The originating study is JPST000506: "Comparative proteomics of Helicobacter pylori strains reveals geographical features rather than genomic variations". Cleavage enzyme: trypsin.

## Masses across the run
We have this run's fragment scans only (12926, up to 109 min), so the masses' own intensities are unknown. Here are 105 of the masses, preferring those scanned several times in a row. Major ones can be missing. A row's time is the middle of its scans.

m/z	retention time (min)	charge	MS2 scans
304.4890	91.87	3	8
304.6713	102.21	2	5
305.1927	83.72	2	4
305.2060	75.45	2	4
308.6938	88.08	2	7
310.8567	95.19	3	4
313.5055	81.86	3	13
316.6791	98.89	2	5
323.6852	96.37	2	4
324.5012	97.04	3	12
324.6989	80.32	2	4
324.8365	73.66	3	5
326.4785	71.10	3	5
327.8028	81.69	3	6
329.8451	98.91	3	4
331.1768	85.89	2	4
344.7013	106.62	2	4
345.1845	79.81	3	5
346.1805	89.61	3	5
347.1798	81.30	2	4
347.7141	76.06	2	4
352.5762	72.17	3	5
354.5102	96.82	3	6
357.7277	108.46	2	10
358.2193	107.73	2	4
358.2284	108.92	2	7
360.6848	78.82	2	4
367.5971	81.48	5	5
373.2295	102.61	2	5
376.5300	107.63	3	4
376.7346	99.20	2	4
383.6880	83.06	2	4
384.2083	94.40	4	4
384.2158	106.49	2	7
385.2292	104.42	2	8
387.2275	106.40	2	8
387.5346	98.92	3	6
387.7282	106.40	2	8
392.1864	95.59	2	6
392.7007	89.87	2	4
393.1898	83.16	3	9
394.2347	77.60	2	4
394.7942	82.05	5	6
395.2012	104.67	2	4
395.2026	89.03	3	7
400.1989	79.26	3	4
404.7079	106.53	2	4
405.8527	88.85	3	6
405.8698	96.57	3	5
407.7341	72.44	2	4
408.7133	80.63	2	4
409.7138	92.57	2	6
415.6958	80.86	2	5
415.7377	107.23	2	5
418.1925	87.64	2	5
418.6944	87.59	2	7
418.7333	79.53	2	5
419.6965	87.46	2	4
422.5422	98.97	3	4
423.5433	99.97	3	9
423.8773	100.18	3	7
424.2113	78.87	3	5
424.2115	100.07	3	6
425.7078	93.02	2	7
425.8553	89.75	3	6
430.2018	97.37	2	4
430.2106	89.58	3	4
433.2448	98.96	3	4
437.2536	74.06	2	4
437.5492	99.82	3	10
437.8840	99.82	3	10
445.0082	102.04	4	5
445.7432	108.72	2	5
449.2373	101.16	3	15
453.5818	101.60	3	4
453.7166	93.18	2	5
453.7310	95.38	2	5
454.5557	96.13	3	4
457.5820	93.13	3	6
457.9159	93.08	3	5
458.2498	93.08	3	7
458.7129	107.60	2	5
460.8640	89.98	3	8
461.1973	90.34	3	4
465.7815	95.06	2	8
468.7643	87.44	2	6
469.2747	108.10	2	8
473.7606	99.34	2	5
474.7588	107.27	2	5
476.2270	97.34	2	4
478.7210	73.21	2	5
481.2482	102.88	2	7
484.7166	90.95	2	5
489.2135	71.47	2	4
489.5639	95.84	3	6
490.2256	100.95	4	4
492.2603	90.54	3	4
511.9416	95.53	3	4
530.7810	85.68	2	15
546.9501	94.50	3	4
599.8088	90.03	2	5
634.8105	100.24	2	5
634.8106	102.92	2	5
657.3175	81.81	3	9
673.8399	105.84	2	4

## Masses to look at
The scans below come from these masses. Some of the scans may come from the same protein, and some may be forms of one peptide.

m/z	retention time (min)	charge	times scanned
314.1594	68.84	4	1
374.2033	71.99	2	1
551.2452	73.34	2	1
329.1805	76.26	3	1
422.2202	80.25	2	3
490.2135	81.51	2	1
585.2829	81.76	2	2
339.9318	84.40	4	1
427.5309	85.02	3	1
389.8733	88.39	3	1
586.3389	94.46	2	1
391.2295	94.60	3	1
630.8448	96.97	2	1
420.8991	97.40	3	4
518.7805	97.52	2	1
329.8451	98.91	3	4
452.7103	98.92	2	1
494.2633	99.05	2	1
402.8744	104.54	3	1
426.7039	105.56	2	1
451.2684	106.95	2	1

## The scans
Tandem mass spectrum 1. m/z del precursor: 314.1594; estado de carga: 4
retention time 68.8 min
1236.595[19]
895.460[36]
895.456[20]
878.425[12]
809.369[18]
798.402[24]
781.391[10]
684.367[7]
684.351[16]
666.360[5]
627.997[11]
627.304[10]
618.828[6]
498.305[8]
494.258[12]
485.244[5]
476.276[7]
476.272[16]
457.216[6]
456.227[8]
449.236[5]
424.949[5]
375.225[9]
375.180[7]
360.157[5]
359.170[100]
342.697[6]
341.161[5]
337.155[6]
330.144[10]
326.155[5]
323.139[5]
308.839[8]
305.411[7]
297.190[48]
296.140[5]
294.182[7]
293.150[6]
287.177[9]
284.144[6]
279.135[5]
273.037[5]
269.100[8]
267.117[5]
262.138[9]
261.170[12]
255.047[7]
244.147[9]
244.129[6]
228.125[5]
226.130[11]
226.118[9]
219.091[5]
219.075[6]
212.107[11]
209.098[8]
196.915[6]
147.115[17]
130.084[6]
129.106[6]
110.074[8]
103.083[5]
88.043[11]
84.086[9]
Candidates:
1. RSDPNAHTLDK: high
Fragment assignments:
110.074: H immonium
130.084: y1-17
147.115: y1
226.130: b2-18
244.129: y2-18
262.138: y2
341.161: b3-18
359.170: b3
375.225: y3
456.227: b4
476.272: y4
666.360: y6-18
684.367: y6
781.391: y7-17
798.402: y7
878.425: y8-17
895.460: y8

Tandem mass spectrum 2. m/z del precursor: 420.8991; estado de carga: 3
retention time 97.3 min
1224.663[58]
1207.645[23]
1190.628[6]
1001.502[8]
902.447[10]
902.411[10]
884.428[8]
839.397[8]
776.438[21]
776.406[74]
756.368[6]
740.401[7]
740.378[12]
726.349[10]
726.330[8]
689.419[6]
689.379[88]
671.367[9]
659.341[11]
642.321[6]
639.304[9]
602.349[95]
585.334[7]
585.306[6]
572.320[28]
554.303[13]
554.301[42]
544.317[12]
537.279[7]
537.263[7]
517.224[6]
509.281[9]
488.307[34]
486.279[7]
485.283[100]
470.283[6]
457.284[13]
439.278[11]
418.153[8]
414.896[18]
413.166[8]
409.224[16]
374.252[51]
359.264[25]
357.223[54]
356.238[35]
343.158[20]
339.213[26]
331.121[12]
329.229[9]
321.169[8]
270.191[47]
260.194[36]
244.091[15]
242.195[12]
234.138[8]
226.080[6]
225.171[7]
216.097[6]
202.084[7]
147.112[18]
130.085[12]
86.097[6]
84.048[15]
Candidates:
1. RLSQSSNEVIK: high
Fragment assignments:
86.097: L/I immonium
130.085: y1-17
147.112: y1
216.097: internal-SQ
226.080: internal-NE-18
234.138: b4-18(2+)
242.195: a2
244.091: internal-NE
260.194: y2
270.191: b2
321.169: b6-18(2+)
329.229: a3
331.121: internal-SNE
339.213: b3-18
343.158: internal-NEV
357.223: b3
359.264: y3
414.896: prec-18(3+)
418.153: internal-SSNE
457.284: a4
485.283: b4
488.307: y4
544.317: a5
554.303: b5-18
572.320: b5
602.349: y5
642.321: b6-17
659.341: b6
671.367: y6-18
689.379: y6
756.368: b7-17
776.406: y7
884.428: b8-18
1001.502: b9

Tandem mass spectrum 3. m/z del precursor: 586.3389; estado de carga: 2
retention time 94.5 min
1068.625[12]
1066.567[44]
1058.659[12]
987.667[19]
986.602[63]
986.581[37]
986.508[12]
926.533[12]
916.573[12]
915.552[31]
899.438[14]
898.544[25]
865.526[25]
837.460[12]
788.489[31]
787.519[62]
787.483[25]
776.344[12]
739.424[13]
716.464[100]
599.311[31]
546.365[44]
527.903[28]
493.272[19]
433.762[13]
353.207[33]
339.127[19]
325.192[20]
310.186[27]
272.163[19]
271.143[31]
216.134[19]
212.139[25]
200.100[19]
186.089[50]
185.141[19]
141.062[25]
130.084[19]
Candidates:
1. NAAQAGIIASKK: high
Fragment assignments:
130.084: y1-17
186.089: b2
271.143: internal-AAQ
272.163: internal-IAS
546.365: y5
716.464: y7
739.424: b8
787.519: y8
898.544: y9-17
915.552: y9
986.602: y10

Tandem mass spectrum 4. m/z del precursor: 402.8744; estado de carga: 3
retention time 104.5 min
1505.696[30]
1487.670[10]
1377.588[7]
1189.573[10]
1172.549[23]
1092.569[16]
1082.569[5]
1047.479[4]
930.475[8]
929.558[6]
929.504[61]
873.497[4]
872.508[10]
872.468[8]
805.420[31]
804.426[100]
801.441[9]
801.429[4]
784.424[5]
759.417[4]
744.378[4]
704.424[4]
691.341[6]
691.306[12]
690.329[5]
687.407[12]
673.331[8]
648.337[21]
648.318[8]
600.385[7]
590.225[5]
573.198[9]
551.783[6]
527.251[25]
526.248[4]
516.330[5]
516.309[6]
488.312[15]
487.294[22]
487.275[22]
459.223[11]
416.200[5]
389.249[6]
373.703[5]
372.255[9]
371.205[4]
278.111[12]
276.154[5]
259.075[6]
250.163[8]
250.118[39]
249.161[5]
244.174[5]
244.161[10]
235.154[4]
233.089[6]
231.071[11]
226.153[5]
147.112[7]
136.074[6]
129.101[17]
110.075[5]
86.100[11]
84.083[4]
Candidates:
1. NYGANSIDKPK: high
Fragment assignments:
129.101: y1-18
136.074: Y immonium
147.112: y1
226.153: y2-18
244.161: y2
250.118: a2
278.111: b2
372.255: y3
487.294: y4
590.225: b6-17
687.407: y6
784.424: y7-17
801.441: y7
872.468: y8
929.504: y9
1092.569: y10

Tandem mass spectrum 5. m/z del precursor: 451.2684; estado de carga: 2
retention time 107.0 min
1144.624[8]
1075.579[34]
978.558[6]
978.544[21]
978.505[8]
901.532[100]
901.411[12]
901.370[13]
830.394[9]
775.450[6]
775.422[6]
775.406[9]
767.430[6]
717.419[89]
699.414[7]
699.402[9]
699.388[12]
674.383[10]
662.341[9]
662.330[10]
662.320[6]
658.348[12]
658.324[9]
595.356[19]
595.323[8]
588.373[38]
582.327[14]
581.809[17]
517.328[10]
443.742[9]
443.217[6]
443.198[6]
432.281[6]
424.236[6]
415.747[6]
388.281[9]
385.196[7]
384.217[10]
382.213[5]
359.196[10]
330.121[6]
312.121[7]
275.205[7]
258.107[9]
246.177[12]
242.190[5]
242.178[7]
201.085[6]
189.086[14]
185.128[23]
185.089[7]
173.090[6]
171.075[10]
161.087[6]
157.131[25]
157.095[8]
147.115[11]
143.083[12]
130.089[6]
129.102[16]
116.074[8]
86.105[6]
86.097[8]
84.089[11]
Candidates:
1. ALEAELKK: high
Fragment assignments:
86.097: L/I immonium
129.102: y1-18
147.115: y1
157.131: a2
185.128: b2
275.205: y2
415.747: y7(2+)
517.328: y4
588.373: y5
699.402: y6-18
717.419: y6
901.532: prec

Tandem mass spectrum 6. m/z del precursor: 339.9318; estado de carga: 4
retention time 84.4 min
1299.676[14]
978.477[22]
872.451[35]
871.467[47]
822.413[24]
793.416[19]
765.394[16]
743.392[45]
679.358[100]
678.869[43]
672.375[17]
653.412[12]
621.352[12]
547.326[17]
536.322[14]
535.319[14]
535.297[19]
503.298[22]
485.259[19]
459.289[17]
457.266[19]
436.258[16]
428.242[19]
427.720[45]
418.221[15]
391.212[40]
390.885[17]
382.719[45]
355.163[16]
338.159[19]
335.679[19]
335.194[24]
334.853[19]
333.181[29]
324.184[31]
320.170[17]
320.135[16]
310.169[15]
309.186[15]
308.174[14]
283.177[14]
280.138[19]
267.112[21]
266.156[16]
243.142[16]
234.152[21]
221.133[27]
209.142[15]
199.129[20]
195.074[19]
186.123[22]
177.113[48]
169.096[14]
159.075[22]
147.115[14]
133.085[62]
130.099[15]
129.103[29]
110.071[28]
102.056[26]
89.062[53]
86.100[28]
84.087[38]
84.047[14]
Candidates:
1. (cam)-GEKLEAHVTTSK: low
2. GEK(cam)LEAHVTTSK: very low
3. GE(cam)KLEAHVTTSK: very low
These differ only in where the modification sits.
Fragment assignments, assuming the first:
86.100: L/I immonium
102.056: E immonium
110.071: H immonium
129.103: y1-18
147.115: y1
243.142: b4(2+)
335.194: y3
335.679: prec-17(4+)
355.163: b3-17
418.221: y4-18
427.720: y8-18(2+)
535.319: y5
672.375: y6
678.869: prec(2+)
743.392: y7
822.413: b7
872.451: y8

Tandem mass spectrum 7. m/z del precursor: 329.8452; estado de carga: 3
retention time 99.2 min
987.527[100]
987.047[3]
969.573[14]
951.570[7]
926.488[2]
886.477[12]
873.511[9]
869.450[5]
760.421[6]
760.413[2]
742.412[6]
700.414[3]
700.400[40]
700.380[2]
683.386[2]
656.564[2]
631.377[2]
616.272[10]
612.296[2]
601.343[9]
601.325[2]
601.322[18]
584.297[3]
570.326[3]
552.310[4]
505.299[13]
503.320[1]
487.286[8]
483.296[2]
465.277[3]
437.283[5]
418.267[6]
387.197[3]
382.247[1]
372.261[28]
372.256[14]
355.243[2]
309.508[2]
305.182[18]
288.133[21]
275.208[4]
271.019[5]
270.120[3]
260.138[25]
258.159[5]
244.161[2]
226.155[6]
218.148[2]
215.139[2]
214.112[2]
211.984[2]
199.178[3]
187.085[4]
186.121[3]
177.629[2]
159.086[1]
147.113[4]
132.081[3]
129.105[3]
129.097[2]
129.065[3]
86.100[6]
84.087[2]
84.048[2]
Candidates:
1. TWVNDPKK: high
Fragment assignments:
147.113: y1
260.138: a2
270.120: b2-18
275.208: y2
288.133: b2
372.261: y3
387.197: b3
487.286: y4
584.297: y5-17
601.325: y5
616.272: b5
700.400: y6
869.450: y7-17
886.477: y7
987.527: prec

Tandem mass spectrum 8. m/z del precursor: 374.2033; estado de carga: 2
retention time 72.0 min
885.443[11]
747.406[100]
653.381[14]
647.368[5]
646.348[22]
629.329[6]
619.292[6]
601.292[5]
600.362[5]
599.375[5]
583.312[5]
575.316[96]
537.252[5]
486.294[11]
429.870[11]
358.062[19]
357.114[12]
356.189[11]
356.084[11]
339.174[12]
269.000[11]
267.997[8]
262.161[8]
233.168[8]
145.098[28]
Candidates: no reliable match

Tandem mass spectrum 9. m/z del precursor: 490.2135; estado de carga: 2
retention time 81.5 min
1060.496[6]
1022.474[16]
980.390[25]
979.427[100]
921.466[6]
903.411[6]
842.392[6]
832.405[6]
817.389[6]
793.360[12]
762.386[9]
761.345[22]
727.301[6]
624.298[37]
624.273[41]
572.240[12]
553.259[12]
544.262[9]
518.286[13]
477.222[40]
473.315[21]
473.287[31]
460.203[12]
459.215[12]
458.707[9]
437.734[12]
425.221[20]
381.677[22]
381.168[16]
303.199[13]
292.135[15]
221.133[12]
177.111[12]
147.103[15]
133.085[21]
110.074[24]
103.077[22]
Candidates:
1. M(ox)AHFAC(cam)AR: high
Fragment assignments:
459.215: y4-18
460.203: y4-17
477.222: y4
624.298: y5
761.345: y6
832.405: y7
979.427: prec

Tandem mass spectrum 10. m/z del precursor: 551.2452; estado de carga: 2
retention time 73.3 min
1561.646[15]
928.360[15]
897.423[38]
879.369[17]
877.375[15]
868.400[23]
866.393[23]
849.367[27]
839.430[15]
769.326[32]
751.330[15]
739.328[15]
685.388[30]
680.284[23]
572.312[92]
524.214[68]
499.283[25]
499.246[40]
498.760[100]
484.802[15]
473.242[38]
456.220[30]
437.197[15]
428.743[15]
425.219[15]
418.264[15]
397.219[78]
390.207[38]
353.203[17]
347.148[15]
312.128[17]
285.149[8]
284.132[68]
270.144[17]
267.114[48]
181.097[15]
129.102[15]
Candidates: unknown

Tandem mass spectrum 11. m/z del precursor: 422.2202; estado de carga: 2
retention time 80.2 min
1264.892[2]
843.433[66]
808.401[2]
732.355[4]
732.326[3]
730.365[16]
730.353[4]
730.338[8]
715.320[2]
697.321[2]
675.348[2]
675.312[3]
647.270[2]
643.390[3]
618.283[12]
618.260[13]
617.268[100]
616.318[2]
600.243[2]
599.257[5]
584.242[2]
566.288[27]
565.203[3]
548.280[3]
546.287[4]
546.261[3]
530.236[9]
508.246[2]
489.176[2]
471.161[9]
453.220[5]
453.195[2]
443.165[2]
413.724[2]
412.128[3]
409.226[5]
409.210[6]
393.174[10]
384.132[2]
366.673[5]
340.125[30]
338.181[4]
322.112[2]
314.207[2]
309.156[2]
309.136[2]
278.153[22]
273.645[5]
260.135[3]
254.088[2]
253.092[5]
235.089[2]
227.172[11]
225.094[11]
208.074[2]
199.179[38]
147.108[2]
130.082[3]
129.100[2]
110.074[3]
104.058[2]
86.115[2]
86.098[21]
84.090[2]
Candidates:
1. LISHDMK: high
Fragment assignments:
86.098: L/I immonium
129.100: y1-18
199.179: a2
225.094: internal-SH
227.172: b2
253.092: internal-HD
278.153: y2
309.136: y5(2+)
314.207: b3
322.112: internal-SHD-18
338.181: internal-ISH
340.125: internal-SHD
384.132: internal-HDM
393.174: y3
471.161: internal-SHDM
530.236: y4
548.280: b5-18
566.288: b5
599.257: y5-18
600.243: y5-17
617.268: y5
697.321: b6
730.353: y6
843.433: prec

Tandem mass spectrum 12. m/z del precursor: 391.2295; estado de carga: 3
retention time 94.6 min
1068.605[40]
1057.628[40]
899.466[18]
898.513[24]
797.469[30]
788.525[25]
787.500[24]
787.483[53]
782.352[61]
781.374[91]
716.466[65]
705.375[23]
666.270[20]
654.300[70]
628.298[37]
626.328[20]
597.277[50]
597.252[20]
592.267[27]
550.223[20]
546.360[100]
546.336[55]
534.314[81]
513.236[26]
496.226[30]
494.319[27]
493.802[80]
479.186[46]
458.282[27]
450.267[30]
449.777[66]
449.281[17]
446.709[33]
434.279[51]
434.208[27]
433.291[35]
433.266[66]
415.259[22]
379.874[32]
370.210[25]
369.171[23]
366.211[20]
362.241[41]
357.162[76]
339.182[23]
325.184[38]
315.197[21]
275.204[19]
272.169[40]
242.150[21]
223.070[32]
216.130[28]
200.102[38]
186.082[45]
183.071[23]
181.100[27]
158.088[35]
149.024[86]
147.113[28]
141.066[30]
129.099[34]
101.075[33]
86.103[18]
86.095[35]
Candidates:
1. NAAQAGIIASKK: high
Fragment assignments:
86.095: L/I immonium
147.113: y1
242.150: internal-AGI
275.204: y2
362.241: y3
370.210: internal-QAGI
415.259: y4-18
449.281: y9-18(2+)
449.777: y9-17(2+)
458.282: y9(2+)
493.802: y10(2+)
513.236: b6
546.360: y5
626.328: b7
716.466: y7
787.500: y8
1057.628: y11

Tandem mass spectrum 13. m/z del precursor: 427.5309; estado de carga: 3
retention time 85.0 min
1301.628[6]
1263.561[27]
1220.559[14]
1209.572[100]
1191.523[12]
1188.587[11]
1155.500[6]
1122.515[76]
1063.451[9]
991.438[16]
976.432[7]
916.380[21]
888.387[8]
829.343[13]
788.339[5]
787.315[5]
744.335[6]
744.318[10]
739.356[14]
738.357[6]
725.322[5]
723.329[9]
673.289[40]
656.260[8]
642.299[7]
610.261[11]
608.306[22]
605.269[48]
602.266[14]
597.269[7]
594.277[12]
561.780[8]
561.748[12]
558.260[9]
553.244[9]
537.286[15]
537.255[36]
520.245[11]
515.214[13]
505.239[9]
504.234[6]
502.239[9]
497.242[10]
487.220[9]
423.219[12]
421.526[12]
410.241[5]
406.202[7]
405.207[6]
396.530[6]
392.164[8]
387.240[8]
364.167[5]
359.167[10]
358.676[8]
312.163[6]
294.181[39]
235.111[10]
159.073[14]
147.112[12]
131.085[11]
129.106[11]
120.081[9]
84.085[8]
Candidates:
1. ASERNDANEFK: high
Fragment assignments:
120.081: F immonium
147.112: y1
294.181: y2
405.207: y3-18
406.202: y3-17
421.526: prec-18(3+)
423.219: y3
497.242: y8(2+)
520.245: y4-17
553.244: y9-17(2+)
558.260: b5
605.269: y10(2+)
608.306: y5
656.260: b6-17
673.289: b6
723.329: y6
744.335: b7
976.432: y8-17
1122.515: y9
1191.523: y10-18
1209.572: y10

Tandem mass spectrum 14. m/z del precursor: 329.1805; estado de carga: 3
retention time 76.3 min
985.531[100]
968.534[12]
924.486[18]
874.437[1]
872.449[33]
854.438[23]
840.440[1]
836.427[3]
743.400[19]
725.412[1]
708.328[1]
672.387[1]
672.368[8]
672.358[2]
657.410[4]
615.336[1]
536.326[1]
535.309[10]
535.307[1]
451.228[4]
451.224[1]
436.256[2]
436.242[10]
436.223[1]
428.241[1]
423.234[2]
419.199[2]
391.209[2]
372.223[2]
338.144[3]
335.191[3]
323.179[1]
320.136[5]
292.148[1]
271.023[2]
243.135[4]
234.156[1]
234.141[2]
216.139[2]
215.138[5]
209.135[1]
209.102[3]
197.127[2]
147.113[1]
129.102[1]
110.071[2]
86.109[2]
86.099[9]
Candidates:
1. LEAHVTTSK: high
Fragment assignments:
86.099: L/I immonium
110.071: H immonium
129.102: y1-18
147.113: y1
209.102: internal-AH
215.138: a2
216.139: y2-18
234.141: y2
243.135: b2
320.136: internal-EAH-18
323.179: prec-18(3+)
335.191: y3
338.144: internal-EAH
423.234: a4
436.242: y4
451.228: b4
535.309: y5
672.368: y6
743.400: y7
854.438: y8-18
872.449: y8
985.531: prec

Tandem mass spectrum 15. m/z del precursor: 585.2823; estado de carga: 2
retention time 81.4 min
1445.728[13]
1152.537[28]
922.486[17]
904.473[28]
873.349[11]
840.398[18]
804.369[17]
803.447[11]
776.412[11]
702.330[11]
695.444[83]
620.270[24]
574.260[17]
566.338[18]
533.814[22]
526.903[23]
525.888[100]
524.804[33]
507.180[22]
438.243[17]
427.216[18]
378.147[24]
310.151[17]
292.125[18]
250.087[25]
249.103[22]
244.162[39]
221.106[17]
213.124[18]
Candidates: no peptide assigned

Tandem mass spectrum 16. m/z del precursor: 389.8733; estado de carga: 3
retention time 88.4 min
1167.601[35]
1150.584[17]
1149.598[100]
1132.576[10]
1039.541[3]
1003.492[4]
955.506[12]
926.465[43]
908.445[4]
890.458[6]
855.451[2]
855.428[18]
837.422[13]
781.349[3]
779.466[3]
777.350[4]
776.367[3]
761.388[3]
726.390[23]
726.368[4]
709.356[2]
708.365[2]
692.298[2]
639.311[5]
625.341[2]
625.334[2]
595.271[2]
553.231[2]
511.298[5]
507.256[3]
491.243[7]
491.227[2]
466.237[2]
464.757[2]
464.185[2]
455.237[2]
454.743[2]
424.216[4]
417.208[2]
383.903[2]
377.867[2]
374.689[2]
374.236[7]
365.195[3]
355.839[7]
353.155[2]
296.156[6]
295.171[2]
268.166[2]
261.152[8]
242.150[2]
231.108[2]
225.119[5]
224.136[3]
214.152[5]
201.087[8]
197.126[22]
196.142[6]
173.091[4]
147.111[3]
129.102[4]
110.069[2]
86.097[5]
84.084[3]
Candidates:
1. QLAETNHLNK: high
Fragment assignments:
86.097: L/I immonium
110.069: H immonium
129.102: y1-18
147.111: y1
214.152: a2
224.136: b2-18
225.119: b2-17
242.150: b2
261.152: y2
295.171: b3-18
296.156: b3-17
353.155: internal-TNH
365.195: internal-NHL
374.236: y3
424.216: b4-18
466.237: internal-TNHL
511.298: y4
625.341: y5
639.311: b6-18
708.365: y6-18
709.356: y6-17
726.390: y6
776.367: b7-18
777.350: b7-17
837.422: y7-18
855.428: y7
908.445: y8-18
926.465: y8
1003.492: b9-18
1039.541: y9
1167.601: prec

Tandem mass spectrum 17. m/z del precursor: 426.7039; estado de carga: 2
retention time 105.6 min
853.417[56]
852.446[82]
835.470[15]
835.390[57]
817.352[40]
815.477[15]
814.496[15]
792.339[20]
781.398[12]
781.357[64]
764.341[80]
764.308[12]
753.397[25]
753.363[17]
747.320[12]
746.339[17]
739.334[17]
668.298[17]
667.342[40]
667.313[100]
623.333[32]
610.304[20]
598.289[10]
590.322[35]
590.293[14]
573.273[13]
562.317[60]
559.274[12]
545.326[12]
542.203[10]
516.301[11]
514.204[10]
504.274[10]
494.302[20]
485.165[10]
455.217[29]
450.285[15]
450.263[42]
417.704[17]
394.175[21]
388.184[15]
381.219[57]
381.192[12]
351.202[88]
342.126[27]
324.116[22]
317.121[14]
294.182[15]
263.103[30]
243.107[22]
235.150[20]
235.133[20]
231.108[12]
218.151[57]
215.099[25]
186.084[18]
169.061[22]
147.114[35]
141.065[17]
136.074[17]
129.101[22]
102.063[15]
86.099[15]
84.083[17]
Candidates:
1. ANGC(cam)VGFK: high
Fragment assignments:
129.101: y1-18
147.114: y1
169.061: b2-17
186.084: b2
243.107: b3
294.182: y2
351.202: y3
417.704: prec-18(2+)
450.263: y4
542.203: b6-17
610.304: y5
667.313: y6
764.341: y7-17
781.357: y7

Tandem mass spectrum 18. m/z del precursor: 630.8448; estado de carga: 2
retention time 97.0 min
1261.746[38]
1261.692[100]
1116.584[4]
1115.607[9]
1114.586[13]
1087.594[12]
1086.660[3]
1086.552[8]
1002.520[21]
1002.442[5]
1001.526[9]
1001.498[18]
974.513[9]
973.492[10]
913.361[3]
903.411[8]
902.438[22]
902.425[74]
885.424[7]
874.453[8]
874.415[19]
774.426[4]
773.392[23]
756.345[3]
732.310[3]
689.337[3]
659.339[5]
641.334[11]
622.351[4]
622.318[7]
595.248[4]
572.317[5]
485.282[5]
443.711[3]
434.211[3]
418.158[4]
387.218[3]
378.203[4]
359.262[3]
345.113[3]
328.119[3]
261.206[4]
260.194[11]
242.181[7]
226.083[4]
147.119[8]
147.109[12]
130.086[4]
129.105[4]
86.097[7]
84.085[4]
Same neutral mass as scan 2, at another charge and at about the same time. Recurring here: that scan's b4, b5, b6, b9, y2 and y3.
Candidates:
1. RLSQSSNEVIK: high
Fragment assignments:
86.097: L/I immonium
130.086: y1-17
260.194: y2
359.262: y3
418.158: internal-SSNE
485.282: b4
572.317: b5
641.334: b6-18
659.339: b6
773.392: b7
902.438: b8
973.492: y9-18
1001.498: b9
1114.586: b10

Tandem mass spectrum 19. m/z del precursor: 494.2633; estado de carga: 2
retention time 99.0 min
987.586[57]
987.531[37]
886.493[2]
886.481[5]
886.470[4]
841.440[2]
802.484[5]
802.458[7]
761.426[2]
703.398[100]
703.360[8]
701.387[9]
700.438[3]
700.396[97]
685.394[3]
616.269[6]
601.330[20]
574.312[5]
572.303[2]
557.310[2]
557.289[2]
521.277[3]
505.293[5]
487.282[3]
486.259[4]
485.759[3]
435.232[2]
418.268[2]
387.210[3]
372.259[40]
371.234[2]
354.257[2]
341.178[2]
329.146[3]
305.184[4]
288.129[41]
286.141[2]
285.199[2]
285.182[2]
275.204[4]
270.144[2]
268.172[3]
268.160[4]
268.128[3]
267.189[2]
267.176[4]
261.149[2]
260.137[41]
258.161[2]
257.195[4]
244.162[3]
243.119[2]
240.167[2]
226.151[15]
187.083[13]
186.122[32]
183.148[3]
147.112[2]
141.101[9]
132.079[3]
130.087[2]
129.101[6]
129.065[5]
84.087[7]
Same neutral mass as scan 7, at another charge and at about the same time. Shared peaks include that scan's b5, y1, y2, y3, y4, y5, y6 and y7.
Candidates:
1. TWVNDPKK: high
Fragment assignments:
129.101: y1-18
130.087: y1-17
147.112: y1
257.195: y2-18
260.137: a2
275.204: y2
288.129: b2
329.146: internal-VND
341.178: internal-DPK
372.259: y3
387.210: b3
435.232: y7-17(2+)
485.759: prec-17(2+)
487.282: y4
601.330: y5
616.269: b5
700.396: y6
886.481: y7

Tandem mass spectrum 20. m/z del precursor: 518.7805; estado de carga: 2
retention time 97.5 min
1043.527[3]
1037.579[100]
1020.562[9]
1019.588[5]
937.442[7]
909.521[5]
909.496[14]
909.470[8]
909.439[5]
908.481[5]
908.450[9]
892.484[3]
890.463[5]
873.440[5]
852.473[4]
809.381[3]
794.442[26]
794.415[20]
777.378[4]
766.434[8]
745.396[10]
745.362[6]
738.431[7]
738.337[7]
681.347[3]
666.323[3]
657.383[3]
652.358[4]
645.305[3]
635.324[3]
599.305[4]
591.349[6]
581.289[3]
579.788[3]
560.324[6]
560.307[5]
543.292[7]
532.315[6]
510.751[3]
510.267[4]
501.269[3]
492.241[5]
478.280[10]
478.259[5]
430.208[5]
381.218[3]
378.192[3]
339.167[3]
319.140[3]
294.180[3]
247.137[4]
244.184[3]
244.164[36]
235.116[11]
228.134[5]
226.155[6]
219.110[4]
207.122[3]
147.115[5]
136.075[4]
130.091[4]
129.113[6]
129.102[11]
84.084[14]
Candidates:
1. KYFNHSLK: fairly high
Fragment assignments:
136.075: Y immonium
147.115: y1
510.267: prec-17(2+)
745.396: y6
777.378: b6
873.440: b7-17
890.463: b7
908.450: y7
Probable second peptide in the scan: KGNFIPHPK, charge 2, m/z 519.29; its peaks: y4 478.280, b5 560.324, b6 657.383, b7 794.442

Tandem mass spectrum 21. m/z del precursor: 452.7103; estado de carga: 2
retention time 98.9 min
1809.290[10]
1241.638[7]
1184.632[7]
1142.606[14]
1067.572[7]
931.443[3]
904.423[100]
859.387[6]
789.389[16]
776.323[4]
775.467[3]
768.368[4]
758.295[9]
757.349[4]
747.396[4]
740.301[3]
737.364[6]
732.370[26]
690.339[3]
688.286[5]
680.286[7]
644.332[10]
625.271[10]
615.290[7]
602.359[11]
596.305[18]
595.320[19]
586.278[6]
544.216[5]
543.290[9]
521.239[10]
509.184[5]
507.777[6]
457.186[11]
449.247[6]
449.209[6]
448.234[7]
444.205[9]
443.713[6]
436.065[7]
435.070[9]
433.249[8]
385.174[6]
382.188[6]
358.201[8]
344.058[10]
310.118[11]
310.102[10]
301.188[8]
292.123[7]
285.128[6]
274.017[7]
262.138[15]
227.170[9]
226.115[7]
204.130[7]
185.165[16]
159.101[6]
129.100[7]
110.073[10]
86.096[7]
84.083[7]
Candidates:
1. DGHFSVDK: high
Fragment assignments:
110.073: H immonium
262.138: y2
310.118: b3
443.713: prec-18(2+)
444.205: prec-17(2+)
448.234: y4
457.186: b4
544.216: b5
595.320: y5
625.271: b6-18
732.370: y6
740.301: b7-18
789.389: y7
904.423: prec

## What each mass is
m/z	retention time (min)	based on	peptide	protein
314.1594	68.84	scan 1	RSDPNAHTLDK	Cag pathogenicity island protein (Q75XQ7)
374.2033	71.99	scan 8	not assigned	-
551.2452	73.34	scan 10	not assigned	-
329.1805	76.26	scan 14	LEAHVTTSK	Outer membrane protein (A0AAC8N2Y4)
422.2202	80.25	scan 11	LISHDMK	fur
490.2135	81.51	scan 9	M(ox)AHFAC(cam)AR	a variant or close relative of metG
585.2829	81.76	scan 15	not assigned	-
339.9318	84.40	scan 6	(cam)-GEKLEAHVTTSK (uncertain)	Outer membrane protein (A0AAC8N2Y4), if the peptide is right
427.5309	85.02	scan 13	ASERNDANEFK	50S ribosomal protein L22 (A0A377RSZ9)
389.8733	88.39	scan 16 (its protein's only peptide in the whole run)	QLAETNHLNK	Laminin subunit alpha-2 (A0AAD1DCC2) (rests on one peptide)
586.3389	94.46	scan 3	NAAQAGIIASKK	vacA
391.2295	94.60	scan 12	NAAQAGIIASKK	vacA
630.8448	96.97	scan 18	RLSQSSNEVIK	a variant or close relative of 50S ribosomal protein L22 (A0A377RSZ9)
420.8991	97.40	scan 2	RLSQSSNEVIK	a variant or close relative of 50S ribosomal protein L22 (A0A377RSZ9)
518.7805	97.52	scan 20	KYFNHSLK	metG
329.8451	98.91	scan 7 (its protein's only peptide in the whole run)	TWVNDPKK	amiE (rests on one peptide)
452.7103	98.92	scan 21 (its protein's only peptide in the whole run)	DGHFSVDK	Flagellar biosynthesis protein FlgG (A0A2A6TTK1) (rests on one peptide)
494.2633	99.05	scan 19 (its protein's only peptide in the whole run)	TWVNDPKK	amiE (rests on one peptide)
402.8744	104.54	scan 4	NYGANSIDKPK	DUF4065 domain-containing protein (A0AB74KS72)
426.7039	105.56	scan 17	ANGC(cam)VGFK	glcD
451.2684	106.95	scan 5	ALEAELKK	Cag pathogenicity island protein (Q75XQ7)

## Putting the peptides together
- Scans 1 and 5: 2 peptides of Cag pathogenicity island protein (HP0522, Q75XQ7). These scans cover residues 184-194 and 333-340 of its 481 residues.
- Scans 2, 13 and 18: 2 peptides of 50S ribosomal protein L22 (NCTC13094_01091, A0A377RSZ9) or of its close relatives.
- Scans 9 and 20: 2 peptides of Methionine--tRNA ligase (metG, P56127) or of its close relatives.